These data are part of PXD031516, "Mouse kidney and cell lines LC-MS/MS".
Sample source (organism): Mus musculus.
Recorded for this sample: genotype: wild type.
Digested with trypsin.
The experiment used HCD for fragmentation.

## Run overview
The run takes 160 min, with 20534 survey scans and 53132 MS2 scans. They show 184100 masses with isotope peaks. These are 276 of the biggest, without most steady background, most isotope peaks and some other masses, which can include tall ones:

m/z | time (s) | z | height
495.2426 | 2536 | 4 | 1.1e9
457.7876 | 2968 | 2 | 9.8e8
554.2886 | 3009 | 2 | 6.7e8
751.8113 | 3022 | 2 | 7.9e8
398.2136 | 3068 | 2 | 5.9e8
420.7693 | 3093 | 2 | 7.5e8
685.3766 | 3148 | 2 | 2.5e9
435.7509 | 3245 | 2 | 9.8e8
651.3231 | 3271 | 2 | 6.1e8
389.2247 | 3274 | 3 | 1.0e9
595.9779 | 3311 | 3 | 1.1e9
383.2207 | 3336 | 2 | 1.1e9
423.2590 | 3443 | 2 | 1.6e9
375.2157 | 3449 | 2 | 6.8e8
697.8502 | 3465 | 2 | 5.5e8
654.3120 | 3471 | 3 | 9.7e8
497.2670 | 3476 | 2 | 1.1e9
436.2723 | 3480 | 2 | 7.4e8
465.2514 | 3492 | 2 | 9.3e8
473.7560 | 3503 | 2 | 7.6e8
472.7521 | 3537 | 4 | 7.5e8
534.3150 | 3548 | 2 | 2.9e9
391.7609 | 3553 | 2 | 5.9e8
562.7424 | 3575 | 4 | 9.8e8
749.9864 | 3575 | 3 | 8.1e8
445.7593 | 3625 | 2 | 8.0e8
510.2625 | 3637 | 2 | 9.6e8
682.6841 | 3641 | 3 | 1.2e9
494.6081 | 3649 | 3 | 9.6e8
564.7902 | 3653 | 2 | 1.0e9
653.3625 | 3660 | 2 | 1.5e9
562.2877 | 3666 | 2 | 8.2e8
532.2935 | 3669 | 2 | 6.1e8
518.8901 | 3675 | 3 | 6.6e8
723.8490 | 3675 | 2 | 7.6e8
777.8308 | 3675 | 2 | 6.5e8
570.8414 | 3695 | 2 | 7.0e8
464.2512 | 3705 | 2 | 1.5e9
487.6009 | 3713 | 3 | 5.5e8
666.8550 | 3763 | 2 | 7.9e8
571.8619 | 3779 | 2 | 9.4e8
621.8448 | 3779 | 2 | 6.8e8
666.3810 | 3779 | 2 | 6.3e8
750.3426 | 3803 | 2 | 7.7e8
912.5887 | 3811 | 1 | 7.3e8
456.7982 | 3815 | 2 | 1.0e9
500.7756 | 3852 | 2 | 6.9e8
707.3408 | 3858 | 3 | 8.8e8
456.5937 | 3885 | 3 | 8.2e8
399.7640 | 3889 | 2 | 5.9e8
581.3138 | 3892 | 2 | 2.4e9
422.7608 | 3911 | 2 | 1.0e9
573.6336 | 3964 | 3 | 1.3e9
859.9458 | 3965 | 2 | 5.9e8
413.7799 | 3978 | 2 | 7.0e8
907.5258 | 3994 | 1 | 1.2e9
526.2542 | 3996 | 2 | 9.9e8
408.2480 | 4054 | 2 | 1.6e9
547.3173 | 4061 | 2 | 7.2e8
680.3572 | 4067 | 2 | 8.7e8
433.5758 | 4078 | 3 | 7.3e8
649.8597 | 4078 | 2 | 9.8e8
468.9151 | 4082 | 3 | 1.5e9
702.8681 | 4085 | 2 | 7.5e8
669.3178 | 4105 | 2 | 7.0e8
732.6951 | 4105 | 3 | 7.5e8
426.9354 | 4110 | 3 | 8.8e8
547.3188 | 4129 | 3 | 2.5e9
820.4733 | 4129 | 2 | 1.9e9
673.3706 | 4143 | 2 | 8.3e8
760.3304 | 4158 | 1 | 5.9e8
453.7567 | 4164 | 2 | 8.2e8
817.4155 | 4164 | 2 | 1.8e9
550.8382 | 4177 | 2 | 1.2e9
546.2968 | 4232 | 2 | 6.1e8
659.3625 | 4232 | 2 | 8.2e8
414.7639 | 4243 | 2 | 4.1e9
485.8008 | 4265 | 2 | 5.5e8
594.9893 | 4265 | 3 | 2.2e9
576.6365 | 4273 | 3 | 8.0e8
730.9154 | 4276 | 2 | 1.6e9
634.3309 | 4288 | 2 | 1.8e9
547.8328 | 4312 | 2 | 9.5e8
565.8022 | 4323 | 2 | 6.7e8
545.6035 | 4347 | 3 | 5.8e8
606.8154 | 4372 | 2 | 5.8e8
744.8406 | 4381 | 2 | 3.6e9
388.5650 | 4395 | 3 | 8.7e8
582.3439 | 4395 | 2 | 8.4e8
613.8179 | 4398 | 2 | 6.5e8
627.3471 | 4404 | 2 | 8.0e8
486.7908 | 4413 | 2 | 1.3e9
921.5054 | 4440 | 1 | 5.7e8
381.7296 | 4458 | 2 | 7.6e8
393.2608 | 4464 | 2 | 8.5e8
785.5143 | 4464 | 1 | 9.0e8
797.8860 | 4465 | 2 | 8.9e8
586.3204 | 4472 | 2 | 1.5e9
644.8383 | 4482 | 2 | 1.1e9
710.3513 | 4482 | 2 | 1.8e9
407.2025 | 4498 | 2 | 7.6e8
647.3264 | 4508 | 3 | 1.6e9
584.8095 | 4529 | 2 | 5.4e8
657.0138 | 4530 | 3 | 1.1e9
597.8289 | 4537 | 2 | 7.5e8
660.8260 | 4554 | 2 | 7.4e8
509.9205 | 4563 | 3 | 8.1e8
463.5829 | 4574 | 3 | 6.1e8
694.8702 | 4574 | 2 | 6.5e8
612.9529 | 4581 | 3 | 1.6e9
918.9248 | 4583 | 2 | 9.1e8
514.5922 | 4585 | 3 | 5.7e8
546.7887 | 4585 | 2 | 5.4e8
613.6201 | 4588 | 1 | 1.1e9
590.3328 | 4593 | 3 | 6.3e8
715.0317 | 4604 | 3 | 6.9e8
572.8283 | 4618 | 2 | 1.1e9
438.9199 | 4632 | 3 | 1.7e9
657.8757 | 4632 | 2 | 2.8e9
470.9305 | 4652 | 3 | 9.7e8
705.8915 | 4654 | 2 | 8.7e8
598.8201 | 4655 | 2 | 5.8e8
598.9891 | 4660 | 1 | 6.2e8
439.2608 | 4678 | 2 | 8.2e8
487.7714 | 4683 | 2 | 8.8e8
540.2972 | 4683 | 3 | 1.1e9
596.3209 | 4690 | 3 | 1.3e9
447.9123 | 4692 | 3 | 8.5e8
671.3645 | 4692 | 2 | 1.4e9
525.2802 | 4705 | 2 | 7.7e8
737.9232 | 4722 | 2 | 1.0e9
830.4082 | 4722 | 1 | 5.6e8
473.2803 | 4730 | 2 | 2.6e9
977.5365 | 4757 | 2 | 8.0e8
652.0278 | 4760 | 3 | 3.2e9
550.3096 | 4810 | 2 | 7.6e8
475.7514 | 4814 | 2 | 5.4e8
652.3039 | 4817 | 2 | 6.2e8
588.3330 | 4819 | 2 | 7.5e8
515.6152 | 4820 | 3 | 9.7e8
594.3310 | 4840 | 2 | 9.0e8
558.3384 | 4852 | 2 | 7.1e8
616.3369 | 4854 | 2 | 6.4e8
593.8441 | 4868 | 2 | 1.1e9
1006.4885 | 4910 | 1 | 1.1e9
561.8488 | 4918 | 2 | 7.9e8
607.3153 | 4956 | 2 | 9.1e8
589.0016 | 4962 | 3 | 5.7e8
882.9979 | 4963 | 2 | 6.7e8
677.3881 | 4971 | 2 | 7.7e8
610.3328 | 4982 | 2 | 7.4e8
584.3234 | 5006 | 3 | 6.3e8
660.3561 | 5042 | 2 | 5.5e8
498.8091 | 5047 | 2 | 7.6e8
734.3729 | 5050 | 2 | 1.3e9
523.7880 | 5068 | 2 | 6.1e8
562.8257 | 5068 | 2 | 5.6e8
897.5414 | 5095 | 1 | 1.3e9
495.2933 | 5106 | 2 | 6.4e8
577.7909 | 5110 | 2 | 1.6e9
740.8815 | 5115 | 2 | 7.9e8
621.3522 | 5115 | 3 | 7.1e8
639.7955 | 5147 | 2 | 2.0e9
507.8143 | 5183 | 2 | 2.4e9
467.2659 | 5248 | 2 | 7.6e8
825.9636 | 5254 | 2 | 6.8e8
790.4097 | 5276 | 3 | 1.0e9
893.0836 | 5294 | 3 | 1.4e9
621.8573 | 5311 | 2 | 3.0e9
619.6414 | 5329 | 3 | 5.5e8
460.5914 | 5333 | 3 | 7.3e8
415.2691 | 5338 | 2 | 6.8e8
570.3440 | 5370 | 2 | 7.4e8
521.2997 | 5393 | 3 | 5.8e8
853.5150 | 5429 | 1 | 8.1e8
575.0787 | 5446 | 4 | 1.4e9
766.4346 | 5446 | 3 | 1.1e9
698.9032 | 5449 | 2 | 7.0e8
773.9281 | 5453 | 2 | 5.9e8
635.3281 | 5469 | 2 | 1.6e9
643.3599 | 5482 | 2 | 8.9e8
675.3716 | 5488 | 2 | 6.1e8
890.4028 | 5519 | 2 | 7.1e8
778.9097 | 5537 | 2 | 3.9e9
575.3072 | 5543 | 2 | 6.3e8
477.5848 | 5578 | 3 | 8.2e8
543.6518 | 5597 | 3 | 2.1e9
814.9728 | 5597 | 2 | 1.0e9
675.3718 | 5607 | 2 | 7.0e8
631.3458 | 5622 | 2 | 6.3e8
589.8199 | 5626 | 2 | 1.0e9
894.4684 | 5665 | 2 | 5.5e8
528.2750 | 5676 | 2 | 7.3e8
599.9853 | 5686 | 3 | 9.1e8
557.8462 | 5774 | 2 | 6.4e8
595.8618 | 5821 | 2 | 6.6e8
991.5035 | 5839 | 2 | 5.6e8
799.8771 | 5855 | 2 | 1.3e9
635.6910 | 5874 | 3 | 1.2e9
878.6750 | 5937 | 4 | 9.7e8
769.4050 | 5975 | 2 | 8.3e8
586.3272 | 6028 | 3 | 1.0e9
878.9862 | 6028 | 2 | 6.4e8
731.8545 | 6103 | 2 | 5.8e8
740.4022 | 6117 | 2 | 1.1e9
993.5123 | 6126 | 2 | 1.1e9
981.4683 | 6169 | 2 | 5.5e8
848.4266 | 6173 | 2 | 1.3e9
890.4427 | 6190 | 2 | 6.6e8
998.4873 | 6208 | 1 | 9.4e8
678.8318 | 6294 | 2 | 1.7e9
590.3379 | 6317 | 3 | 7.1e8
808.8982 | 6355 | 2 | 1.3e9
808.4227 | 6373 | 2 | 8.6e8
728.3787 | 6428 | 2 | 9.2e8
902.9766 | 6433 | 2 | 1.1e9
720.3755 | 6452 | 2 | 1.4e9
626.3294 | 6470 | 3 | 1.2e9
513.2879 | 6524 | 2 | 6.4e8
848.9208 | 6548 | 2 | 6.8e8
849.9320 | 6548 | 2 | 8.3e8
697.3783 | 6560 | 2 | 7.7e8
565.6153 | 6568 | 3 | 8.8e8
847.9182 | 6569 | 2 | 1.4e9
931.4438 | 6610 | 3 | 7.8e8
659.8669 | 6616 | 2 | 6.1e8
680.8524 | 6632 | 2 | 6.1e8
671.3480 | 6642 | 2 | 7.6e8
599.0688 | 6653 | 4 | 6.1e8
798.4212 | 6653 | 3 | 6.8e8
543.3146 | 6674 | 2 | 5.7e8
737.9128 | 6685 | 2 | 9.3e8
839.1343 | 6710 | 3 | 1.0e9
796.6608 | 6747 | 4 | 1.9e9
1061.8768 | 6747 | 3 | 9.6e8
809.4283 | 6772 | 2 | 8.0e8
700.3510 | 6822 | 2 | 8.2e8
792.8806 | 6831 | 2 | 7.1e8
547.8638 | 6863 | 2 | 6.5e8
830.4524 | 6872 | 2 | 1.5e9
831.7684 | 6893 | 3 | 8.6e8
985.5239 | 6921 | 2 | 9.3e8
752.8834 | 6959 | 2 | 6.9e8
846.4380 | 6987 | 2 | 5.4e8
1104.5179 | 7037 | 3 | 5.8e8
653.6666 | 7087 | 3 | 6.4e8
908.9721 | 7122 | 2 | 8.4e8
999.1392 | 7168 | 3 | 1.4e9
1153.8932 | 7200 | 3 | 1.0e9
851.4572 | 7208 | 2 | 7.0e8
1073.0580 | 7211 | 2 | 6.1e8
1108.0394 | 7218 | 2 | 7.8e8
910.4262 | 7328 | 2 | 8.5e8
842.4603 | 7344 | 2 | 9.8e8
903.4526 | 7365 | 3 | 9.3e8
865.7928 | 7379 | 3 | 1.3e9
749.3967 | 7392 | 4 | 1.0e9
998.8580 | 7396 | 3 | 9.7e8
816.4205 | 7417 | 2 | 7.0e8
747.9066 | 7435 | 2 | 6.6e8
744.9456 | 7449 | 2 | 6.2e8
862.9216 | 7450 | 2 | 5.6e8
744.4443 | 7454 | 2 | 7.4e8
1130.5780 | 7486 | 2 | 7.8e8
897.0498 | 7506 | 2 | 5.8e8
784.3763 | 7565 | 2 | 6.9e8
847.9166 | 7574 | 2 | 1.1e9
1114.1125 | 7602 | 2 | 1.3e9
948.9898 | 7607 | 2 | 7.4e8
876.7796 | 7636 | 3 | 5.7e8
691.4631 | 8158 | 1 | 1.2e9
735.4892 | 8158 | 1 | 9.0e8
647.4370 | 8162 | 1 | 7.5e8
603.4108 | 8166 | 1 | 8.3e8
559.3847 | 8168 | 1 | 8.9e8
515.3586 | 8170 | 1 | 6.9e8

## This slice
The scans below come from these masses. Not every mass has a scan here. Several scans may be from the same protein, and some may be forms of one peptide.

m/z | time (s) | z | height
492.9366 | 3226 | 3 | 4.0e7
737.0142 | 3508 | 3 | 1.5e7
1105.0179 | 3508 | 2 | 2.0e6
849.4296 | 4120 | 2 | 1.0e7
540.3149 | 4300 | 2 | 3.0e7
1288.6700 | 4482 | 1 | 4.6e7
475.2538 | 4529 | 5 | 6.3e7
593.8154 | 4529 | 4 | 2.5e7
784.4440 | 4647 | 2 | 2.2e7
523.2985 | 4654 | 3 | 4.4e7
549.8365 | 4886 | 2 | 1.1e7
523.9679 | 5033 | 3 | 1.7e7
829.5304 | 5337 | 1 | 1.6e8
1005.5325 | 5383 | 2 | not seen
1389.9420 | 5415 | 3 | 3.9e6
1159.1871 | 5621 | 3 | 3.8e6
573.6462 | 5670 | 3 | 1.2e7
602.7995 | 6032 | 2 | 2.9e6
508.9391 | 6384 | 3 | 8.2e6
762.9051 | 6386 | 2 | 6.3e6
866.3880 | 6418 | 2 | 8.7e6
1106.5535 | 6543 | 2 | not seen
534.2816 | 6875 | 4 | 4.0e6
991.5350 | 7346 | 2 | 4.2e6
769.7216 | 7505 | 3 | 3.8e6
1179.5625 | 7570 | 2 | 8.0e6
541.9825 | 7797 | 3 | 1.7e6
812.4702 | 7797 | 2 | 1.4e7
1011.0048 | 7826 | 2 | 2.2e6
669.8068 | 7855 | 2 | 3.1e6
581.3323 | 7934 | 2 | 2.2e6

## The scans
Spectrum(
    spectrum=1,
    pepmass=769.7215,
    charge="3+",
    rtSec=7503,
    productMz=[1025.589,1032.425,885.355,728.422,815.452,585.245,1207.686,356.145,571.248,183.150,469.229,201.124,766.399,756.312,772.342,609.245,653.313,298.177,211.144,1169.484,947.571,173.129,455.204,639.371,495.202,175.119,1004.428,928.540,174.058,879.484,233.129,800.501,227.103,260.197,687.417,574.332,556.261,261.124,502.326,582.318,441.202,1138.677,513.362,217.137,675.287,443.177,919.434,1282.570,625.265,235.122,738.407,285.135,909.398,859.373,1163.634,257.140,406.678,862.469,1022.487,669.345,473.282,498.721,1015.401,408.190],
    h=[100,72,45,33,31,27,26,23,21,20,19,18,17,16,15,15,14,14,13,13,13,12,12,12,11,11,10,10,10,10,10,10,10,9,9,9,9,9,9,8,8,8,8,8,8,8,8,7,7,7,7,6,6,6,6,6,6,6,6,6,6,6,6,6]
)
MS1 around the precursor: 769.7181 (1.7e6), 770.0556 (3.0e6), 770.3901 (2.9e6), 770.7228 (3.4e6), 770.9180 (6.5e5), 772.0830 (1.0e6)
Matched peaks: 260.20: y2, 502.33: y4, 728.42: y6, 815.45: y7, 928.54: y8, 1025.59: y9, 1138.68: y10, 174.06: b1, 495.20: b4, 609.25: b5, 756.31: b6, 885.36: b7, 1032.43: b8, 1169.48: b9, 585.25: b9^2, 1282.57: b10, 1015.40: b8-17, 1004.43: a8, 183.15: int LP-28, 211.14: int LP, 227.10: int PE, 257.14: int FH-28, 285.14: int FH, 298.18: int PLS, 356.15: int PEE, 443.18: int SPEE, 469.23: int PEEL, 582.32: int PEELL, 653.31: int PLSPEE, 772.34: int PHNFEF
Candidate: [Acetyl]-MSPHNFEFHLPLSPEELLK
Confidence in the match: 99%
From: Condensin complex subunit 1 (Ncapd2, Q8K2Z4)
Probably co-isolated: SLMPYFLLTQAVR (2+, m/z 769.93): 175.12: y1, 201.12: b2, 473.28: y4, 574.33: y5, 687.42: y6, 800.50: y7, 947.57: y8, 1207.69: y10

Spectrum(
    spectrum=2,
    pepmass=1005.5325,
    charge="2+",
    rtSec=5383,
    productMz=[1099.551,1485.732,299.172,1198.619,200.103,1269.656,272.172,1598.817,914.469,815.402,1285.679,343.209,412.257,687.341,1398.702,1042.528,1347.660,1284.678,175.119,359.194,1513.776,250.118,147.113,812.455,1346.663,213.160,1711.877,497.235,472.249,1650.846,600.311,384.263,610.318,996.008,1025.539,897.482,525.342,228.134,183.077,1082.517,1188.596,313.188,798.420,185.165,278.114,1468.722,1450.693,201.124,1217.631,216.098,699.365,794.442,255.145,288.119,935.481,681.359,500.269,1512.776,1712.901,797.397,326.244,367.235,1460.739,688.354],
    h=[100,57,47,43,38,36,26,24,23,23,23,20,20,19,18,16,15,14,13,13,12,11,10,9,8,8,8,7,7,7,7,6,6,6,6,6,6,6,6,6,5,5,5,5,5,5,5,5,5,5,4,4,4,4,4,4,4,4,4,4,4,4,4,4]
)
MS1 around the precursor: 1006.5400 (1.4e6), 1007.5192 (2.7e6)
Matched peaks: 175.12: y1, 272.17: y2, 343.21: y3, 472.25: y4, 600.31: y5, 687.34: y6, 815.40: y7, 914.47: y8, 1042.53: y9, 1099.55: y10, 1198.62: y11, 1269.66: y12, 1398.70: y13, 1485.73: y14, 1598.82: y15, 200.10: b2, 299.17: b3, 412.26: b4, 525.34: b5, 812.46: b8, 255.15: y2-17, 797.40: y7-18, 1082.52: y10-17, 897.48: y17-17^2, 183.08: b2-17, 794.44: b8-18, 1650.85: b16-17, 384.26: a4, 185.17: int VL-28, 201.12: int LS, 213.16: int VL, 216.10: int QS, 228.13: int QV, 288.12: int SEA, 326.24: int VLL
Candidate: AQVLLSEAVGQVQSQEAPR
Confidence in the match: 99%
From: Separin (Espl1, P60330)

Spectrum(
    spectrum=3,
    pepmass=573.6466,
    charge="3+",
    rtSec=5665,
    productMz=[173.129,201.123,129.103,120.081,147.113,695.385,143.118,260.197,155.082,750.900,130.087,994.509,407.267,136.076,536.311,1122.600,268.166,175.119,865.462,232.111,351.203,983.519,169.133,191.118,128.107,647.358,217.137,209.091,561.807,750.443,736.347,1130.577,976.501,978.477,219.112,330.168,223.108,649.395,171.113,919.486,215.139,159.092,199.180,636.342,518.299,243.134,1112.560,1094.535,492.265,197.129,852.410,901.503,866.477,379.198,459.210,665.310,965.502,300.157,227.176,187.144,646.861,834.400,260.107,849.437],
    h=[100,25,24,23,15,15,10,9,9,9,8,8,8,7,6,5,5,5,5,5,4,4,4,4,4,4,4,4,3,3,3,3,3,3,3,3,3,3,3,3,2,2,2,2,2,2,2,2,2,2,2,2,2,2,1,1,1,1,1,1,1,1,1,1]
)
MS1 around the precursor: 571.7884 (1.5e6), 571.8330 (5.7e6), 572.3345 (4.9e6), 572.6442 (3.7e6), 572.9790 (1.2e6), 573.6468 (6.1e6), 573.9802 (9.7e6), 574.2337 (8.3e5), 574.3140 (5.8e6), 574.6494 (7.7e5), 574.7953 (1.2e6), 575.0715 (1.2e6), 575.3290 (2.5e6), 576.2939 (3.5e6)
Matched peaks: 147.11: y1, 260.20: y2, 407.27: y3, 536.31: y4, 649.40: y5, 750.44: y6, 865.46: y7, 994.51: y8, 1122.60: y9, 561.81: y9^2, 646.86: y11^2, 695.39: y12^2, 201.12: b2, 330.17: b3, 129.10: y1-18, 130.09: y1-17, 518.30: y4-18, 976.50: y8-18, 750.90: y13-18^2, 173.13: a2, 143.12: int GL-28, 155.08: int PG, 171.11: int GL, 187.14: int TL-28, 197.13: int TL-18, 215.14: int TL, 243.13: int IE, 268.17: int PGL, 459.21: int EDTL, 120.08: imm F
Candidate: SIEPGLKEDTLEFLK
Confidence in the match: 99%
From: Condensin complex subunit 1 (Ncapd2, Q8K2Z4)

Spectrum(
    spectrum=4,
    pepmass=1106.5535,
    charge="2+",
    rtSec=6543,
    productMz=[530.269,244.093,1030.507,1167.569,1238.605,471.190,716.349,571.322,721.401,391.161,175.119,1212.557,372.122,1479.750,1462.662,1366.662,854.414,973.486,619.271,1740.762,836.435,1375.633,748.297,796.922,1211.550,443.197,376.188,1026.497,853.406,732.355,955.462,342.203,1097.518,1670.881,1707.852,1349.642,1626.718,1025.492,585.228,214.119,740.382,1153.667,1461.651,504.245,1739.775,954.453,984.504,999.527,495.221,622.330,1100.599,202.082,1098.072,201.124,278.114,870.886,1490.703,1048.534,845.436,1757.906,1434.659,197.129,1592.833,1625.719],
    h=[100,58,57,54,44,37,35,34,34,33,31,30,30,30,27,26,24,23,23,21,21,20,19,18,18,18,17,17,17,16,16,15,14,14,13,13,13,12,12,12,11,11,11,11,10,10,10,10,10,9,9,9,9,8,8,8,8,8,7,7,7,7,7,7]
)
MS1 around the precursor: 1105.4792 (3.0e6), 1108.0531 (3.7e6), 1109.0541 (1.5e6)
Matched peaks: 175.12: y1, 622.33: y5, 721.40: y6, 836.44: y7, 1030.51: y9, 1167.57: y10, 1366.66: y12, 1479.75: y13, 740.38: y13^2, 1592.83: y14, 796.92: y14^2, 1707.85: y15, 984.50: y17^2, 1048.53: y18^2, 244.09: b2, 391.16: b3, 504.25: b4, 619.27: b5, 732.36: b6, 845.44: b7, 973.49: b8, 1238.61: b11, 1490.70: b13, 955.46: y8-18, 1349.64: y12-17, 202.08: int NS, 214.12: int VN, 342.20: int LDI, 376.19: int FLD
Candidate: DQFLDILQAHGHDVNSFVR at M+1
Confidence in the match: 99%
From: Condensin complex subunit 1 (Ncapd2, Q8K2Z4)

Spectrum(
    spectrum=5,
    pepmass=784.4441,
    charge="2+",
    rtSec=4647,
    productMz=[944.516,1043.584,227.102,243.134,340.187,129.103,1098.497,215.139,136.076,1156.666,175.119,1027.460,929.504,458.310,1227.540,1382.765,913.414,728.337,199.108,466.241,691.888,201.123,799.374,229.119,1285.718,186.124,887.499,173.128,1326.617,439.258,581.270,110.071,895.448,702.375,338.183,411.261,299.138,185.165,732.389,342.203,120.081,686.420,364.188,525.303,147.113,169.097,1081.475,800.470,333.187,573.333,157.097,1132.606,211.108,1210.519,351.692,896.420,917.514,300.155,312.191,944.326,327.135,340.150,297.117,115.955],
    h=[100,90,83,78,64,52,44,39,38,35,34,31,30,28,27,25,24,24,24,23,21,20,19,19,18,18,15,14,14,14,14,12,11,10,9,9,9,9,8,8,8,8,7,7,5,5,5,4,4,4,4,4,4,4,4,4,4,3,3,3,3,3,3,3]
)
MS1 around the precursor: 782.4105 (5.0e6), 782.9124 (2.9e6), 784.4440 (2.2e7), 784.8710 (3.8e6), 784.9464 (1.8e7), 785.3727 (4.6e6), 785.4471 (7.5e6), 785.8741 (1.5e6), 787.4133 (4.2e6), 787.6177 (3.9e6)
Matched peaks: 175.12: y1, 458.31: y4, 573.33: y5, 686.42: y6, 800.47: y7, 887.50: y8, 944.52: y9, 1043.58: y10, 1156.67: y11, 1285.72: y12, 1382.77: y13, 691.89: y13^2, 186.12: b2, 525.30: b5, 169.10: b2-17, 300.16: int LDA, 340.19: int PEI, 342.20: int EIV, 439.26: int PEIV
Candidate: GKPEIVGSNLDALVR
Confidence in the match: 99%
From: Condensin complex subunit 1 (Ncapd2, Q8K2Z4)

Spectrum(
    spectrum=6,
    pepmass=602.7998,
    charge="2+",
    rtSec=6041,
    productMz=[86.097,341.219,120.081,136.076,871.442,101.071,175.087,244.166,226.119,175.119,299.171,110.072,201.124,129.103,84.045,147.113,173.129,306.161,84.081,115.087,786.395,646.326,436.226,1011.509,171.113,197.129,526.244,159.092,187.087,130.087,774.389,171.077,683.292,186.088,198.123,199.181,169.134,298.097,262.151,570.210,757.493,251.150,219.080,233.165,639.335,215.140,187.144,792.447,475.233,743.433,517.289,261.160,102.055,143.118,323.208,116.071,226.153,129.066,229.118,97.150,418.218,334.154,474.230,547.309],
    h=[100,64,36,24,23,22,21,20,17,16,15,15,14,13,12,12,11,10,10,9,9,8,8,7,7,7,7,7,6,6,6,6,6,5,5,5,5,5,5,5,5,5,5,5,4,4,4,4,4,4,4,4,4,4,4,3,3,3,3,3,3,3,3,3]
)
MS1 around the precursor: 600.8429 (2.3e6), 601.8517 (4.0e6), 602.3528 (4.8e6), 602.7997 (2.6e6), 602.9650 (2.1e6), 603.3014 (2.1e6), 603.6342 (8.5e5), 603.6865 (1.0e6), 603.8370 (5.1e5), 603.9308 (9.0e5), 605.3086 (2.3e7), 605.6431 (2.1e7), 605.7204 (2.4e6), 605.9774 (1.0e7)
Matched peaks: 175.12: y1, 418.22: y3, 517.29: y4, 646.33: y5, 774.39: y6, 871.44: y7, 436.23: y7^2, 334.15: b2, 306.16: a2, 84.05: imm E-18, 101.07: imm Q, 102.06: imm E, 120.08: imm F, 159.09: imm W
Candidate: FWPQEVWGR
Confidence in the match: 99%
From: Squalene synthase (Fdft1, P53798)
Probably co-isolated: C[Carbamidomethyl]HGNTLLPQFLGMYR (3+, m/z 602.97): 298.10: b2, 526.24: y4, 570.21: b5, 683.29: b6, 786.40: y6, 1011.51: y8

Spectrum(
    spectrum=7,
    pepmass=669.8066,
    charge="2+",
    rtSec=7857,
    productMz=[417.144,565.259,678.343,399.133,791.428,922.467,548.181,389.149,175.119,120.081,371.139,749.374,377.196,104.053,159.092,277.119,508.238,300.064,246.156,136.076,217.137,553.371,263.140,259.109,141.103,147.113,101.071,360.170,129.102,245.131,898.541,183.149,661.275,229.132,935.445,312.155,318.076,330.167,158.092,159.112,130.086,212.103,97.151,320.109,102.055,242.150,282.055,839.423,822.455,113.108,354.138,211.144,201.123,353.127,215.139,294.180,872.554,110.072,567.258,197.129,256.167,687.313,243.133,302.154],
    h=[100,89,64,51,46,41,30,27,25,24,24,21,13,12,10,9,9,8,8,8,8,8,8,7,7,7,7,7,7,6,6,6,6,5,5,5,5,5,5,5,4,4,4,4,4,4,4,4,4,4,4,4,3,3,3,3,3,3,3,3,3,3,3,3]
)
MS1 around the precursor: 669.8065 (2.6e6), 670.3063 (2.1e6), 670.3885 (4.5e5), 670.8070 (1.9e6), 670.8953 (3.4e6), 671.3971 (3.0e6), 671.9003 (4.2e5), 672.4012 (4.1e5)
Matched peaks: 175.12: y1, 246.16: y2, 377.20: y3, 508.24: y4, 565.26: y5, 678.34: y6, 791.43: y7, 922.47: y8, 318.08: b3, 417.14: b4, 548.18: b5, 661.28: b6, 158.09: y1-17, 229.13: y2-17, 360.17: y3-17, 300.06: b3-18, 399.13: b4-18, 389.15: a4, 217.14: int ML-28, 245.13: int ML, 302.15: int LGM, 320.11: int GMM, 104.05: imm M
Candidate: C[Pyro-carbamidomethyl]SSVMLLGMMAR
Confidence in the match: 70%
Other candidates: anything else (30%)
From: Condensin complex subunit 1 (Ncapd2, Q8K2Z4), if the peptide is right

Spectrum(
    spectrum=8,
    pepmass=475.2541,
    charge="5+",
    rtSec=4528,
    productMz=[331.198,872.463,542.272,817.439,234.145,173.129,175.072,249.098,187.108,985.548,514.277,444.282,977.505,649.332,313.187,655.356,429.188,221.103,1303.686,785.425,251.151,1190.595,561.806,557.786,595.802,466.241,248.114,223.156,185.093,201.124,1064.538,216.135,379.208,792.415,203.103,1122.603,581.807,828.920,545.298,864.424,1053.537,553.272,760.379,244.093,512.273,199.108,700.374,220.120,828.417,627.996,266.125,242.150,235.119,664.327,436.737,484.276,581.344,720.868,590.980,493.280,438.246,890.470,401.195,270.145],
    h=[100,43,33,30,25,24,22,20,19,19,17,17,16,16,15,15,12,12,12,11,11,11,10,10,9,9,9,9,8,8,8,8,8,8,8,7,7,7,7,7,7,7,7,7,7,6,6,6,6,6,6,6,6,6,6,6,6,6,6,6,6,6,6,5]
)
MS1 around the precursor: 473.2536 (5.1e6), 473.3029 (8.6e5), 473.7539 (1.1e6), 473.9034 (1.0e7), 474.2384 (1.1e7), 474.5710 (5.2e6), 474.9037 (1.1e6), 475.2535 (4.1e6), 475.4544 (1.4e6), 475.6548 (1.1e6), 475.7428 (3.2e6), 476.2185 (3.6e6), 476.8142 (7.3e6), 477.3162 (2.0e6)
Matched peaks: 234.15: y2, 331.20: y3, 444.28: y4, 581.34: y5, 785.43: y7, 872.46: y8, 436.74: y8^2, 985.55: y9, 493.28: y9^2, 1122.60: y10, 561.81: y10^2, 817.44: y15^2, 545.30: y15^3, 590.98: y16^3, 700.37: y19^3, 187.11: b2, 216.14: y2-18, 313.19: y3-18, 484.28: y9-18^2, 173.13: int SI-28, 175.07: int SS, 185.09: int PS, 201.12: int SI, 223.16: int LH-28, 235.12: int HP, 242.15: int IQ, 251.15: int LH, 266.13: int QH, 379.21: int IQH, 429.19: int SGFH, 466.24: int SIQH, 512.27: int PETAL, 649.33: int PETALH
Candidate: VSSSIQHPETALHISGFHLPSK
Confidence in the match: 99%
From: RNA-binding protein NOB1 (Nob1, Q8BW10)

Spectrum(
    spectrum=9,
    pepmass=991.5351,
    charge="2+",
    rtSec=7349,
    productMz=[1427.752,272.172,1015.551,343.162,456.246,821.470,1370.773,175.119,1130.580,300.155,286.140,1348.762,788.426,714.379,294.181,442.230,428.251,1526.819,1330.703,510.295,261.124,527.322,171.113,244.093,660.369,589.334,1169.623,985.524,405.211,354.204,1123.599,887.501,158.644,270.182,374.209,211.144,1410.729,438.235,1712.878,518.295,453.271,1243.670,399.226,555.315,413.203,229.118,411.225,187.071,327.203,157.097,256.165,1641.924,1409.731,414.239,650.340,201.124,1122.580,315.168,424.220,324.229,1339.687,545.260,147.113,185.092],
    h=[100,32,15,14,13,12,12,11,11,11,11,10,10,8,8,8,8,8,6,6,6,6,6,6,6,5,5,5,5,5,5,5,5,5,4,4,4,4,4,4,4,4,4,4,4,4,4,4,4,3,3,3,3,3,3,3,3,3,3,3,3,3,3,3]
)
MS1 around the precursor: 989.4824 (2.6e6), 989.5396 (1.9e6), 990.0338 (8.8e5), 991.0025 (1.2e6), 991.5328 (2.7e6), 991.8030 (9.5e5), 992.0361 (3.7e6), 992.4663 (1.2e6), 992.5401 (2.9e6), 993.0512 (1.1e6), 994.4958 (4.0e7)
Matched peaks: 175.12: y1, 405.21: y3, 518.30: y4, 589.33: y5, 660.37: y6, 788.43: y7, 887.50: y8, 1015.55: y9, 1130.58: y10, 1243.67: y11, 1330.70: y12, 1427.75: y13, 714.38: y13^2, 1526.82: y14, 1712.88: y16, 157.10: b2, 270.18: b3, 327.20: b4, 456.25: b5, 555.32: b6, 1409.73: y13-18, 1410.73: y13-17, 438.24: b5-18, 428.25: a5, 527.32: a6, 171.11: int IG, 185.09: int PS, 187.07: int GE, 201.12: int SL, 229.12: int EV, 244.09: int DQ, 256.17: int AAL, 286.14: int GEV, 300.16: int IGE, 343.16: int DQV, 399.23: int VIGE, 413.20: int EVPS
Candidate: GVIGEVPSLDQVQAALTER
Confidence in the match: 99%
From: Separin (Espl1, P60330)

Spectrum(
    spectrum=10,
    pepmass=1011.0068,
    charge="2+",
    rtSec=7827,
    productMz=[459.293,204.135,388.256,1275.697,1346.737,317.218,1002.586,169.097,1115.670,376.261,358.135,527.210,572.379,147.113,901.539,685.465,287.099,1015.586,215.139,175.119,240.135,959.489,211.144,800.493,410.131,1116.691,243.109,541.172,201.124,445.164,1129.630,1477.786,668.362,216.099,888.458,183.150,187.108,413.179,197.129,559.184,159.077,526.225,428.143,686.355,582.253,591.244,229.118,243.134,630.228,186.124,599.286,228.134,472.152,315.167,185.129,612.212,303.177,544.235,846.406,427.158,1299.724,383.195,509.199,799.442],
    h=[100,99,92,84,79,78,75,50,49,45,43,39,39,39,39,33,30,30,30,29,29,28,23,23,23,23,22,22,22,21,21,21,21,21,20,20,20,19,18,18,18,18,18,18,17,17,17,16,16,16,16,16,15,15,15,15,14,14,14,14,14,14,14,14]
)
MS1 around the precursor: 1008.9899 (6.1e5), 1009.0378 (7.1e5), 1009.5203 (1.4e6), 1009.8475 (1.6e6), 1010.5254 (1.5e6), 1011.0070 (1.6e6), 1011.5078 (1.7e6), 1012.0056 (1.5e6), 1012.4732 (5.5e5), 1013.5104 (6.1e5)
Matched peaks: 147.11: y1, 204.14: y2, 317.22: y3, 388.26: y4, 459.29: y5, 572.38: y6, 685.47: y7, 800.49: y8, 901.54: y9, 1002.59: y10, 1115.67: y11, 1275.70: y12, 1346.74: y13, 1477.79: y14, 187.11: b2, 315.17: b4, 544.24: b6, 186.12: y2-18, 169.10: b2-18, 240.14: b3-18, 526.23: b6-18, 527.21: b6-17, 159.08: int SA, 185.13: int LA, 197.13: int LT-18, 201.12: int DL-28, 215.14: int LT, 216.10: int SAG, 229.12: int DL, 243.11: int AGN, 287.10: int GND, 358.14: int AGND
Candidate: VSAGNDMAC[Carbamidomethyl]LTTDLLAALGK
Confidence in the match: 99%
From: Terminal uridylyltransferase 4 (Tut4, B2RX14)

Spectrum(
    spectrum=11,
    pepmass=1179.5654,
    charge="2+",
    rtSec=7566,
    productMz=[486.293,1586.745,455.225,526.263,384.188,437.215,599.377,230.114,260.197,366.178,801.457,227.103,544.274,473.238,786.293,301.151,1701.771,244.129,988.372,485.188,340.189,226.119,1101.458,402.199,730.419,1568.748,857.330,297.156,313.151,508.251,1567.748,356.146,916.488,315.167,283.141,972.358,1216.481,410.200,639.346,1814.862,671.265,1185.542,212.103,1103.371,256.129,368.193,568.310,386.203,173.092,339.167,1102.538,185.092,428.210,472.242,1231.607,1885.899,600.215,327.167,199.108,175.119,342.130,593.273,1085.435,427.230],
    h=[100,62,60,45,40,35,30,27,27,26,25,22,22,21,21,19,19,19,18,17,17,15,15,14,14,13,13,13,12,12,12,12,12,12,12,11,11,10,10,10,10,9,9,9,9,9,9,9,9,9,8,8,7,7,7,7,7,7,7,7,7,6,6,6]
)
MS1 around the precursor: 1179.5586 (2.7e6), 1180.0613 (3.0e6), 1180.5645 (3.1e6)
Matched peaks: 260.20: y2, 486.29: y4, 599.38: y5, 730.42: y6, 801.46: y7, 916.49: y8, 1231.61: y10, 1586.75: y13, 1701.77: y14, 1814.86: y15, 1885.90: y16, 230.11: b3, 301.15: b4, 402.20: b5, 473.24: b6, 544.27: b7, 1568.75: y13-18, 212.10: b3-18, 283.14: b4-18, 384.19: b5-18, 455.23: b6-18, 526.26: b7-18, 639.35: b8-18, 173.09: int AT, 199.11: int PE-28, 226.12: int AAT-18, 227.10: int PE, 244.13: int AAT, 315.17: int AAAT, 340.19: int LPE, 342.13: int DPE, 356.15: int PEE, 485.19: int PEEE, 671.27: int PEEEW, 786.29: int PEEEWD
Candidate: SAAATAALDPEEEWDAMLPELK
Confidence in the match: 99%
From: Condensin complex subunit 1 (Ncapd2, Q8K2Z4)

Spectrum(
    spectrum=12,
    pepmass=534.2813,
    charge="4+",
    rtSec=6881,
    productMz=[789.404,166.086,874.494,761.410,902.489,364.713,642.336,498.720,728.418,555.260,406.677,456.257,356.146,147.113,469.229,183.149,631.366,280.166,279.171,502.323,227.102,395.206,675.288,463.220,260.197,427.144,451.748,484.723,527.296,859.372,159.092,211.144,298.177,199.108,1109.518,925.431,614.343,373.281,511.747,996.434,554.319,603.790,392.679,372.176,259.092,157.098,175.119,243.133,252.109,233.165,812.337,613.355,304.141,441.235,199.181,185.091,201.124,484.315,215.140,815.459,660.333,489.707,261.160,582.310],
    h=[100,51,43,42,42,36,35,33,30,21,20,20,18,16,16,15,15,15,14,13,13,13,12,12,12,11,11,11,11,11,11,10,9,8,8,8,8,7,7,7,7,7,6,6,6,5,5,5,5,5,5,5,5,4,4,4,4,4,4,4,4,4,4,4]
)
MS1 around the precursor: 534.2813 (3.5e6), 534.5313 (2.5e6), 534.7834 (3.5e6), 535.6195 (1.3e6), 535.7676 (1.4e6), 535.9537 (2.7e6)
Against scan 1, this peptide measures about 173.05 Da lighter. The peaks in common include that scan's y2, y4 and y6. Shifted by that mass, divided by the ion's charge: that scan's b8 to 859.37 (b7 here), b9 to 996.43 (b8 here), b9^2 to 498.72 (b8^2 here), b10 to 1109.52 (b9 here).
Matched peaks: 147.11: y1, 260.20: y2, 373.28: y3, 502.32: y4, 631.37: y5, 728.42: y6, 364.71: y6^2, 185.09: b2, 859.37: b7, 996.43: b8, 498.72: b8^2, 1109.52: b9, 555.26: b9^2, 603.79: b10^2, 660.33: b11^2, 484.32: y4-18, 613.36: y5-18, 614.34: y5-17, 456.26: y8-17^2, 304.14: b3-18, 157.10: a2, 280.17: int PLS-18, 298.18: int PLS, 356.15: int PEE, 372.18: int EEL, 469.23: int PEEL, 582.31: int PEELL
Candidate: SPHNFEFHLPLSPEELLK
Confidence in the match: 99%
From: Condensin complex subunit 1 (Ncapd2, Q8K2Z4)

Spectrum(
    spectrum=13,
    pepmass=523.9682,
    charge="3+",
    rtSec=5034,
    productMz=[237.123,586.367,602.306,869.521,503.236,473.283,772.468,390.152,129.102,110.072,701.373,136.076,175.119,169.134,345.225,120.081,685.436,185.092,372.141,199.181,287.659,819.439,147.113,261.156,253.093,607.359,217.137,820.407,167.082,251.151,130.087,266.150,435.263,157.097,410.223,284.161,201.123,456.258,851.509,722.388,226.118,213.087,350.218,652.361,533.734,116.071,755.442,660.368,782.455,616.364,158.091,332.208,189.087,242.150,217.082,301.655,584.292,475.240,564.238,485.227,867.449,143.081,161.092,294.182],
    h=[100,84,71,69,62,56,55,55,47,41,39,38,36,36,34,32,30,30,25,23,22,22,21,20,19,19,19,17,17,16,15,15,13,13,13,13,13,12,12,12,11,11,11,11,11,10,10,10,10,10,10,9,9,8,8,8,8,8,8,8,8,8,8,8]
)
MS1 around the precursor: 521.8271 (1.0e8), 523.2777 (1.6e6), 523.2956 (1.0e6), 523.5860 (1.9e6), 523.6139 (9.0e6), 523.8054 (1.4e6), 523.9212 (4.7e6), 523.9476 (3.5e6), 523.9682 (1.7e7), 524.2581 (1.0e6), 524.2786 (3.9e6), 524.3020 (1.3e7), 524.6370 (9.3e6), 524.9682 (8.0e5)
Matched peaks: 175.12: y1, 345.23: y3, 473.28: y4, 586.37: y5, 685.44: y6, 772.47: y7, 869.52: y8, 435.26: y8^2, 253.09: b2, 390.15: b3, 503.24: b4, 602.31: b5, 301.66: b5^2, 701.37: b6, 158.09: y1-17, 456.26: y4-17, 755.44: y7-17, 851.51: y8-18, 372.14: b3-18, 485.23: b4-18, 584.29: b5-18, 867.45: b8-18, 475.24: a4, 157.10: int PS-28, 167.08: int PS-18, 185.09: int PS, 242.15: int LQ, 251.15: int HL, 266.15: int VPS-18, 284.16: int VPS, 350.22: int HLV, 110.07: imm H
Candidate: DHHLVVPSVLQGLR
Confidence in the match: 99%
From: MMS19 nucleotide excision repair protein homolog (Mms19, Q9D071)

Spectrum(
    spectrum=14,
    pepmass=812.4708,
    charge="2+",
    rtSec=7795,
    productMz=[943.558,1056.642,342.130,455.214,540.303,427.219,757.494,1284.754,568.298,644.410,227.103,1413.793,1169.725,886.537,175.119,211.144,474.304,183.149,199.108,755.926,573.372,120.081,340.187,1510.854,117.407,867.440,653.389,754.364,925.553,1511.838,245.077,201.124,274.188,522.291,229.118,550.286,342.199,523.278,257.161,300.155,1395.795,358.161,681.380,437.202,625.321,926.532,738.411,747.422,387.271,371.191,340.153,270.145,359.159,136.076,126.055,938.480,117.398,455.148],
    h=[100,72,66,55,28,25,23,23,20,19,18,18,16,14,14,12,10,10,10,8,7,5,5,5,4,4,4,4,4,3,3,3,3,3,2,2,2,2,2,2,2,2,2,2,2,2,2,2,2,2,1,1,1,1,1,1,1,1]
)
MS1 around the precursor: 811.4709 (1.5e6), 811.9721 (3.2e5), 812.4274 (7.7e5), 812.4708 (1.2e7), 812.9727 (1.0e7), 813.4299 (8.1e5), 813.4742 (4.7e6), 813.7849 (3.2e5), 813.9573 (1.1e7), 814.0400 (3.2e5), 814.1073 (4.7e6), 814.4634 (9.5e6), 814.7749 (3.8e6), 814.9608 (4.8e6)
Matched peaks: 175.12: y1, 274.19: y2, 387.27: y3, 474.30: y4, 573.37: y5, 644.41: y6, 757.49: y7, 886.54: y8, 943.56: y9, 1056.64: y10, 1169.73: y11, 1284.75: y12, 1413.79: y13, 1510.85: y14, 755.93: y14^2, 211.14: b2, 340.19: b3, 455.21: b4, 568.30: b5, 681.38: b6, 867.44: b8, 257.16: y2-17, 925.55: y9-18, 926.53: y9-17, 1395.80: y13-18, 747.42: y14-17^2, 437.20: b4-18, 550.29: b5-18, 183.15: a2, 427.22: a4, 540.30: a5, 653.39: a6, 199.11: int PE-28, 201.12: int SI, 227.10: int PE, 229.12: int DI, 245.08: int ED, 300.16: int LGE, 340.15: int EDI-18, 342.13: int PED, 358.16: int EDI, 371.19: int GEIA, 625.32: int PEDILG
Candidate: IPEDILGEIAVSIVR
Confidence in the match: 99%
From: Dual specificity mitogen-activated protein kinase kinase 3 (Map2k3, O09110)

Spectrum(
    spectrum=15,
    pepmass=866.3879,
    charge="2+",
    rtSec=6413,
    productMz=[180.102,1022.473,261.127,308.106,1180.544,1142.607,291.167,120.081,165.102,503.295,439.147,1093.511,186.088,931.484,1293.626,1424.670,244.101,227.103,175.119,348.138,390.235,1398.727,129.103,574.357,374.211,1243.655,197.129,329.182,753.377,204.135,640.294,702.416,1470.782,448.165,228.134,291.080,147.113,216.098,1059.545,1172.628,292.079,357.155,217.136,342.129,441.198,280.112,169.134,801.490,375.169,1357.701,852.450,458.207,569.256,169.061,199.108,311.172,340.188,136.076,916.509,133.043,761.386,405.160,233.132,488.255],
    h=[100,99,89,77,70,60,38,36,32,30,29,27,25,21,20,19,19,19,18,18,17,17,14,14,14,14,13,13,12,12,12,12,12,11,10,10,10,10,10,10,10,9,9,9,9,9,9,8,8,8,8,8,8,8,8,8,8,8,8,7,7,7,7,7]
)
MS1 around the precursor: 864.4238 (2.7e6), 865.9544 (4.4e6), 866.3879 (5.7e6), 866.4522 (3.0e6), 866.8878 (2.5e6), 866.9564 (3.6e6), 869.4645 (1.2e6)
Matched peaks: 175.12: y1, 503.30: y4, 1022.47: y8, 1093.51: y9, 1180.54: y10, 1293.63: y11, 1424.67: y12, 308.11: b2, 439.15: b3, 280.11: a2, 311.17: int SQL-18, 329.18: int SQL, 405.16: int C[Carbamidomethyl]MI, 120.08: imm F, 133.04: imm C(cam)
Candidate: FC[Carbamidomethyl]MISAPFC[Carbamidomethyl]DSQLR
Confidence in the match: 99%
From: Condensin complex subunit 1 (Ncapd2, Q8K2Z4)

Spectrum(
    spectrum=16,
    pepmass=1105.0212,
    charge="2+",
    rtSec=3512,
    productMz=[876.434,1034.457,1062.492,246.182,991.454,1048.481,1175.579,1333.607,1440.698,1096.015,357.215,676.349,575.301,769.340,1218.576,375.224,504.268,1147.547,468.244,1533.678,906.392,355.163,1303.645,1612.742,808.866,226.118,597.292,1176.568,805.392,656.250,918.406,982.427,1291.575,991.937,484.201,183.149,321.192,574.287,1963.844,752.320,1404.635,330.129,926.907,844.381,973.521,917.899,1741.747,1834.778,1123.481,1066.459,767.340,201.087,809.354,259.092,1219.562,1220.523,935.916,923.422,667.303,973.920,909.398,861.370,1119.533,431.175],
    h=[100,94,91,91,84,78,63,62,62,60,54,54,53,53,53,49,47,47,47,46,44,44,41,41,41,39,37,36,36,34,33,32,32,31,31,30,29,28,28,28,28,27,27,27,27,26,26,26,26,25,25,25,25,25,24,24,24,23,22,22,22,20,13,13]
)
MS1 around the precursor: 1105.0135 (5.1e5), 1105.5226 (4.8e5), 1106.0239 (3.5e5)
Matched peaks: 246.18: y2, 375.22: y3, 504.27: y4, 575.30: y5, 676.35: y6, 805.39: y7, 876.43: y8, 991.45: y9, 1062.49: y10, 1175.58: y11, 1303.65: y12, 1440.70: y13, 1612.74: y15, 935.92: y17^2, 1048.48: y19^2, 468.24: b4, 597.29: b5, 769.34: b7, 906.39: b8, 1034.46: b9, 1147.55: b10, 1218.58: b11, 1333.61: b12, 667.30: b12^2, 1404.64: b13, 1533.68: b14, 767.34: b14^2, 1834.78: b17, 917.90: b17^2, 1963.84: b18, 982.43: b18^2, 357.22: y3-18, 926.91: y17-18^2, 321.19: b3-18, 752.32: b7-17, 808.87: b15-18^2, 809.35: b15-17^2, 844.38: b16-18^2, 909.40: b17-17^2, 973.92: b18-17^2, 183.15: a2, 1096.02: p-18^2, 201.09: int AE, 226.12: int PQ, 259.09: int EE, 330.13: int AEE, 355.16: int PQE, 431.18: int ETAE, 484.20: int PQEE, 656.25: int PQEEGD, 918.41: b17^2 13C
Candidate: LPQEEGDHQIADAETAEEVK
Confidence in the match: 99%
From: Condensin complex subunit 1 (Ncapd2, Q8K2Z4)

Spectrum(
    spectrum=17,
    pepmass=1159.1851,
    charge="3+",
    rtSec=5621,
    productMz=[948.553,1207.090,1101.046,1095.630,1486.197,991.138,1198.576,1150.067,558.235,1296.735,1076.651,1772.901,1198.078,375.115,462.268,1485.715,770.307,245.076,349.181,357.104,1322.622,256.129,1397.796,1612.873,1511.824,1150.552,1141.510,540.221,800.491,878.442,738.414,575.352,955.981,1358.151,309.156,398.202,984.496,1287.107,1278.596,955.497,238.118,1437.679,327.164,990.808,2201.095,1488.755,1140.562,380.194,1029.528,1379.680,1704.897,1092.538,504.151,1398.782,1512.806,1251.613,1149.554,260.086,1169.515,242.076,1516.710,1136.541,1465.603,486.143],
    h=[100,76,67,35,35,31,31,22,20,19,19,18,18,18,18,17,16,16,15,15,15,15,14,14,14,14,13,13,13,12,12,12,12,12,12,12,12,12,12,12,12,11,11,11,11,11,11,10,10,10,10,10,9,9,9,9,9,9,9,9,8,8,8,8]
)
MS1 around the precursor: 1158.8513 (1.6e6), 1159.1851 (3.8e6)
Matched peaks: 349.18: y3, 462.27: y4, 575.35: y5, 738.41: y6, 948.55: y8, 1076.65: y9, 1296.74: y11, 1397.80: y12, 1511.82: y13, 1612.87: y14, 1772.90: y15, 955.50: y16^2, 2201.10: y19, 1101.05: y19^2, 1207.09: y21^2, 1287.11: y22^2, 1322.62: y23^2, 1358.15: y24^2, 1485.72: y27^2, 260.09: b3, 375.12: b4, 504.15: b5, 878.44: y15-17^2, 1092.54: y19-17^2, 1149.55: y20-18^2, 1198.08: y21-18^2, 1198.58: y21-17^2, 1278.60: y22-17^2, 242.08: b3-18, 357.10: b4-18, 486.14: b5-18, 238.12: int PGT-18, 245.08: int DE, 256.13: int PGT, 327.16: int PGTA, 398.20: int PGTAA, 558.24: int PGTAAC[Carbamidomethyl]
Candidate: DGSDEPGTAAC[Carbamidomethyl]PN[Deamidated]GSFHC[Carbamidomethyl]TNTGYKPLYILSSR at M+2
Confidence in the match: 90%
From: Glucosidase 2 subunit beta (Prkcsh, O08795)

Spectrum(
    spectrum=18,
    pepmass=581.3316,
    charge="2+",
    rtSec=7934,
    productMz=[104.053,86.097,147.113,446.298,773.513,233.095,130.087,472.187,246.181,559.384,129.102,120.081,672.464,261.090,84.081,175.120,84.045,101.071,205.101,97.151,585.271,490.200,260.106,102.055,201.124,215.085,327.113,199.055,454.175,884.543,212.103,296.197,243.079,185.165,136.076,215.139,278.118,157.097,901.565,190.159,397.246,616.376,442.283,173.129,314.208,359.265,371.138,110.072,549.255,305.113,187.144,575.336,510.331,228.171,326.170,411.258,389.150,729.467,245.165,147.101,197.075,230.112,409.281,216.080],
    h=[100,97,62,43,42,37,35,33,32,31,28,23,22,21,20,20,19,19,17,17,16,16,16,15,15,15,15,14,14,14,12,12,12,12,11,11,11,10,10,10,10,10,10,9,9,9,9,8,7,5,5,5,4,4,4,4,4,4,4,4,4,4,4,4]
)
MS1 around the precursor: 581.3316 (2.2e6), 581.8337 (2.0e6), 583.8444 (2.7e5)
Matched peaks: 147.11: y1, 246.18: y2, 359.27: y3, 446.30: y4, 559.38: y5, 672.46: y6, 773.51: y7, 901.57: y8, 261.09: b2, 389.15: b3, 490.20: b4, 129.10: y1-18, 130.09: y1-17, 228.17: y2-18, 884.54: y8-17, 442.28: y8-18^2, 243.08: b2-18, 371.14: b3-18, 472.19: b4-18, 585.27: b5-18, 102.06: a1, 233.10: a2, 173.13: int LS-28, 187.14: int TL-28, 201.12: int LS, 212.10: int QT-18, 215.14: int TL, 230.11: int QT, 260.11: int MQ, 296.20: int LLS-18, 314.21: int LLS, 84.05: imm Q-17, 84.08: imm K-17, 86.10: imm L/I, 101.07: imm Q, 104.05: imm M
Candidate: [Formyl]-TMQTLLSLVK
Confidence in the match: 90%
From: Hypoxanthine-guanine phosphoribosyltransferase (Hprt1, P00493)

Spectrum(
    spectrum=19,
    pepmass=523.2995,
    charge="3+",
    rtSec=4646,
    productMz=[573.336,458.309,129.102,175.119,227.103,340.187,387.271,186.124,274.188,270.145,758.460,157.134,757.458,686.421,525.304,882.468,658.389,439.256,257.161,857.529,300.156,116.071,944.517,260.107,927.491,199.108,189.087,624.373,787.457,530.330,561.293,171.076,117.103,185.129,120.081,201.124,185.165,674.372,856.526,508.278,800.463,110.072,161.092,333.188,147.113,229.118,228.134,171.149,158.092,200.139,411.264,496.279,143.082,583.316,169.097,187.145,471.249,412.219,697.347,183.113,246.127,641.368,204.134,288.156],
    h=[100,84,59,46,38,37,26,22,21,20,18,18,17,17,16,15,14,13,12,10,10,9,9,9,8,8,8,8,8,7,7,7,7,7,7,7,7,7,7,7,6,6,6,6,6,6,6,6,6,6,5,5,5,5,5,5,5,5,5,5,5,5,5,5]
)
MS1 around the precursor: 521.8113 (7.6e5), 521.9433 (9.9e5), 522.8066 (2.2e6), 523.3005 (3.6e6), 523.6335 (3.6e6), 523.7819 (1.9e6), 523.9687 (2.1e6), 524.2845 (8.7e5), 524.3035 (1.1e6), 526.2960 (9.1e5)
The same neutral mass as scan 5, at another charge and at about the same time. Recurring here: that scan's b2, b5, y1, y4, y5, y6, y7 and y9.
Matched peaks: 175.12: y1, 274.19: y2, 387.27: y3, 458.31: y4, 573.34: y5, 686.42: y6, 800.46: y7, 944.52: y9, 186.12: b2, 412.22: b4, 525.30: b5, 624.37: b6, 882.47: b9, 158.09: y1-17, 257.16: y2-17, 927.49: y9-17, 169.10: b2-17, 508.28: b5-17, 157.13: int AL-28, 185.13: int AL, 199.11: int PE-28, 200.14: int NL-28, 201.12: int LD-28, 227.10: int PE, 228.13: int NL, 229.12: int LD, 300.16: int LDA, 340.19: int PEI, 439.26: int PEIV, 496.28: int PEIVG
Candidate: GKPEIVGSNLDALVR
Confidence in the match: 99%
From: Condensin complex subunit 1 (Ncapd2, Q8K2Z4)

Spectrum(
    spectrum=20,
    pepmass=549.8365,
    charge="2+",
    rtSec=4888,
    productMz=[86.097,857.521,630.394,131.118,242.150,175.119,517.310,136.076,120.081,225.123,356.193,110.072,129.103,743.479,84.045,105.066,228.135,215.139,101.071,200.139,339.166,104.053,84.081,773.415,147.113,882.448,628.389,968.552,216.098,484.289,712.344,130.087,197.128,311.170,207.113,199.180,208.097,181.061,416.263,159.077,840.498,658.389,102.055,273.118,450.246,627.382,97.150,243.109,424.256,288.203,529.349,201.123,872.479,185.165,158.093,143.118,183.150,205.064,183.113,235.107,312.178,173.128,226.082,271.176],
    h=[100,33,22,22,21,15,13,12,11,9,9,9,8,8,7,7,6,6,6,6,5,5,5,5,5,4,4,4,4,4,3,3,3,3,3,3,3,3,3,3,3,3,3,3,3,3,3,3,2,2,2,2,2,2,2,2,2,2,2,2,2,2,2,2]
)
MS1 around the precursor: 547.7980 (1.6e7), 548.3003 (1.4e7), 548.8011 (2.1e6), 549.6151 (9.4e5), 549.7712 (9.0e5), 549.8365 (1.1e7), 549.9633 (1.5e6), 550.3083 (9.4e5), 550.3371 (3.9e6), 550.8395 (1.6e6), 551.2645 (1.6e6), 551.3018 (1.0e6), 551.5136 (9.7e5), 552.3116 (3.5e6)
Matched peaks: 175.12: y1, 288.20: y2, 416.26: y3, 517.31: y4, 630.39: y5, 743.48: y6, 857.52: y7, 242.15: b2, 356.19: b3, 158.09: y1-17, 271.18: y2-17, 840.50: y7-17, 968.55: y8-17, 484.29: y8-18^2, 225.12: b2-17, 339.17: b3-17, 197.13: int LT-18, 200.14: int NI-28, 215.14: int LT, 228.14: int NI, 243.11: int QN, 84.05: imm Q-17, 86.10: imm L/I, 101.07: imm Q
Candidate: LQNILTQLR
Confidence in the match: 99%
From: Chromodomain-helicase-DNA-binding protein 1-like (Chd1l, Q9CXF7)

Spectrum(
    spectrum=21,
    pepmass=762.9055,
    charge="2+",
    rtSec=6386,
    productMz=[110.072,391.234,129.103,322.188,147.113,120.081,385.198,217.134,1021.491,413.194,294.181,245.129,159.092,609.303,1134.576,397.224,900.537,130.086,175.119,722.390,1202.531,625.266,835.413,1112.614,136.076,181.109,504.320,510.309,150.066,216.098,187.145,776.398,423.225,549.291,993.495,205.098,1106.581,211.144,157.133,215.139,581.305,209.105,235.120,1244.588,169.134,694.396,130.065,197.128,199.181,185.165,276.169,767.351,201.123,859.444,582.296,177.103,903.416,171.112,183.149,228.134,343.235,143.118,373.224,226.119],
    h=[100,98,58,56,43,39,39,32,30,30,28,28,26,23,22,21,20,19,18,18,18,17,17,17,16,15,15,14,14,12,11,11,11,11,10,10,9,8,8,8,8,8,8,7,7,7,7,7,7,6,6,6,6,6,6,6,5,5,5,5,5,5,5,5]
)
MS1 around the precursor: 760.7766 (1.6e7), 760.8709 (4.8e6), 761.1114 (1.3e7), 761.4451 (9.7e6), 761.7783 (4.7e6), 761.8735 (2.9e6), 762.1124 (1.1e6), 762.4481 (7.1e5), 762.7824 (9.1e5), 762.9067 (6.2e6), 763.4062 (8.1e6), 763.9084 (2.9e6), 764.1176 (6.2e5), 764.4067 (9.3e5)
Matched peaks: 147.11: y1, 294.18: y2, 391.23: y3, 504.32: y4, 900.54: y7, 1112.61: y9, 205.10: b2, 413.19: b4, 835.41: b8, 1021.49: b9, 1134.58: b10, 129.10: y1-18, 130.09: y1-17, 276.17: y2-18, 373.22: y3-18, 177.10: a2, 385.20: a4, 993.50: a9, 1106.58: a10, 181.11: int AH-28, 183.15: int PL-28, 209.11: int AH, 211.14: int PL, 217.13: int PF-28, 235.12: int HP, 245.13: int PF, 397.22: int PLW, 423.23: int PDPL, 510.31: int PLWI, 609.30: int PDPLW, 722.39: int PDPLWI, 110.07: imm H, 120.08: imm F, 159.09: imm W
Candidate: GFAHPDPLWIPFK
Confidence in the match: 99%
From: Condensin complex subunit 1 (Ncapd2, Q8K2Z4)

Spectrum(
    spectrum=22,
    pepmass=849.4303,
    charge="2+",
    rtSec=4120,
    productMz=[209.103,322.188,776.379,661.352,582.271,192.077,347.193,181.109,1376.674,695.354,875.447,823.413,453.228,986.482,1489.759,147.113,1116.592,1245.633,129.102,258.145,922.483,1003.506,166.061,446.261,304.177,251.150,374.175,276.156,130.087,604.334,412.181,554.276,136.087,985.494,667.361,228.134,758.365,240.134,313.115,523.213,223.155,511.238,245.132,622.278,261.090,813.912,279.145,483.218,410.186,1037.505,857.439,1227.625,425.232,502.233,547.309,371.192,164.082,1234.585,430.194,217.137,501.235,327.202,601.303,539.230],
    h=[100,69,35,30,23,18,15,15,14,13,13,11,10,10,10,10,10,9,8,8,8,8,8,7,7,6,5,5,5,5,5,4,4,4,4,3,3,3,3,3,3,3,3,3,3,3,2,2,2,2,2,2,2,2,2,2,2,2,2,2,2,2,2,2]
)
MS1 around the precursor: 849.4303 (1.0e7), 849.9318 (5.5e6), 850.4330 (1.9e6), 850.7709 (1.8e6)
Matched peaks: 147.11: y1, 276.16: y2, 347.19: y3, 1003.51: y10, 1116.59: y11, 582.27: b5, 695.35: b6, 776.38: b15^2, 129.10: y1-18, 130.09: y1-17, 258.15: y2-18, 985.49: y10-18, 554.28: a5, 667.36: a6, 327.20: int IAAA
Candidate: NSHRSLSGC[Carbamidomethyl]PIAAAEK
Confidence in the match: 85%
Other candidates: anything else (15%)
From: Myelin transcription factor 1-like protein (Myt1l, P97500)

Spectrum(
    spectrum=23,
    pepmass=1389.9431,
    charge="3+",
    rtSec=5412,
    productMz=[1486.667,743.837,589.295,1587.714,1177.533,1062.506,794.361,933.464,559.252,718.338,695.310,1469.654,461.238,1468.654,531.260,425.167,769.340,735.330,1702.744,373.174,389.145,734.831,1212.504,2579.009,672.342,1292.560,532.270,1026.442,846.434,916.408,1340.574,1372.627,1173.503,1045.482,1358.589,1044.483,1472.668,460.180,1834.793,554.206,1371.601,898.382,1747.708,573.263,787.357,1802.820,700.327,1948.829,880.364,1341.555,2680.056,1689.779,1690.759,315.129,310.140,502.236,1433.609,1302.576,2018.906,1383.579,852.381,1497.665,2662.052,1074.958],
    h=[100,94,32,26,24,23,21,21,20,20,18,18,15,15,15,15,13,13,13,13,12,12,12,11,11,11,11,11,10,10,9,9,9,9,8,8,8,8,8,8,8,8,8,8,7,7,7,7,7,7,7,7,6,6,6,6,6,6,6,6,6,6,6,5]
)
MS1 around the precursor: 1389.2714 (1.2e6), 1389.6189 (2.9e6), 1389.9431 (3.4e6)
Matched peaks: 461.24: y4, 532.27: y5, 589.30: y6, 718.34: y7, 846.43: y8, 933.46: y9, 1062.51: y10, 1177.53: y11, 1292.56: y12, 695.31: y13^2, 1486.67: y14, 743.84: y14^2, 1587.71: y15, 794.36: y15^2, 1702.74: y16, 373.17: b4, 559.25: b5, 672.34: b6, 787.36: b7, 916.41: b8, 1173.50: b10, 1472.67: b13, 700.33: y7-18, 1045.48: y10-17, 1371.60: y13-18, 1468.65: y14-18, 1469.65: y14-17, 734.83: y14-18^2, 735.33: y14-17^2, 531.26: a5, 310.14: int PPD, 315.13: int AEN, 389.15: int SDW, 425.17: int PPDD, 554.21: int PPDDE
Candidate: AVSDWIDEQEKGNSELSEAENMDTPPDDESKEGAGEQK at M+3
Confidence in the match: 50%
Other candidates: AVSDWIDEQEKGNSELSEAEN[Deamidated]MDTPPDDESKEGAGEQK at M+2 (45%)
The extra dalton could be deamidation or an isotope peak.
From: Interleukin enhancer-binding factor 3 (Ilf3, Q9Z1X4)

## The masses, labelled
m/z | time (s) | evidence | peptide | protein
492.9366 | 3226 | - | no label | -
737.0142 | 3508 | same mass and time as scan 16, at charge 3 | LPQEEGDHQIADAETAEEVK | Ncapd2
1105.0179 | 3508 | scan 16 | LPQEEGDHQIADAETAEEVK | Ncapd2
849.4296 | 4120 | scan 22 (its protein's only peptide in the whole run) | NSHRSLSGC[Carbamidomethyl]PIAAAEK | Myt1l (rests on one peptide)
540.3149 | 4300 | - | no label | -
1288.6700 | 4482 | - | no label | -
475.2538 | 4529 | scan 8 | VSSSIQHPETALHISGFHLPSK | Nob1
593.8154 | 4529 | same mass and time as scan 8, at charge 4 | VSSSIQHPETALHISGFHLPSK | Nob1
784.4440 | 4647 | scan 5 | GKPEIVGSNLDALVR | Ncapd2
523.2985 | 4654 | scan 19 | GKPEIVGSNLDALVR | Ncapd2
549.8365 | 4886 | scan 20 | LQNILTQLR | Chd1l
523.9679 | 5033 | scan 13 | DHHLVVPSVLQGLR | Mms19
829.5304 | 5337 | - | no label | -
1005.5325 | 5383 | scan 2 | AQVLLSEAVGQVQSQEAPR | Espl1
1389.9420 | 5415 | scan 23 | AVSDWIDEQEKGNSELSEAENMDTPPDDESKEGAGEQK at M+3 (uncertain) | Ilf3
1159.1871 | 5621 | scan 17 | DGSDEPGTAAC[Carbamidomethyl]PN[Deamidated]GSFHC[Carbamidomethyl]TNTGYKPLYILSSR at M+2 | Prkcsh
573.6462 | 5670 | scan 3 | SIEPGLKEDTLEFLK | Ncapd2
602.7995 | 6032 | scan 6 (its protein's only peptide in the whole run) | FWPQEVWGR | Fdft1 (rests on one peptide)
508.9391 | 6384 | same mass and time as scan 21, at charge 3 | GFAHPDPLWIPFK | Ncapd2
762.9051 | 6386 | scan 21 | GFAHPDPLWIPFK | Ncapd2
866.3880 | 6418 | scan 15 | FC[Carbamidomethyl]MISAPFC[Carbamidomethyl]DSQLR | Ncapd2
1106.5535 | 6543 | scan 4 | DQFLDILQAHGHDVNSFVR at M+1 | Ncapd2
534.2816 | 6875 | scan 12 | SPHNFEFHLPLSPEELLK | Ncapd2
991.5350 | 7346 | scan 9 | GVIGEVPSLDQVQAALTER | Espl1
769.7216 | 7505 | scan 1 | [Acetyl]-MSPHNFEFHLPLSPEELLK | Ncapd2
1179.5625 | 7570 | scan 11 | SAAATAALDPEEEWDAMLPELK | Ncapd2
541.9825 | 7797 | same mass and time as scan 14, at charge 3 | IPEDILGEIAVSIVR | Map2k3
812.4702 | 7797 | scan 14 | IPEDILGEIAVSIVR | Map2k3
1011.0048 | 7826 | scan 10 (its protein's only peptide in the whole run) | VSAGNDMAC[Carbamidomethyl]LTTDLLAALGK | Tut4 (rests on one peptide)
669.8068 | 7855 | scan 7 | C[Pyro-carbamidomethyl]SSVMLLGMMAR (uncertain) | Ncapd2, if the peptide is right
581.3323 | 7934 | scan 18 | [Formyl]-TMQTLLSLVK | Hprt1

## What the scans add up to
- Scans 1, 3, 4, 5, 11, 12, 15, 16, 19 and 21: 9 peptides of Condensin complex subunit 1 (Ncapd2, Q8K2Z4). These scans cover residues 1-19, 72-86, 363-381, 466-487, 496-515, 774-788, 846-858 and 1034-1047 of its 1392 residues. Scan 7 may belong here too.
- Scans 2 and 9: 2 peptides of Separin (Espl1, P60330). These scans cover residues 1865-1883 and 1973-1991 of its 2118 residues.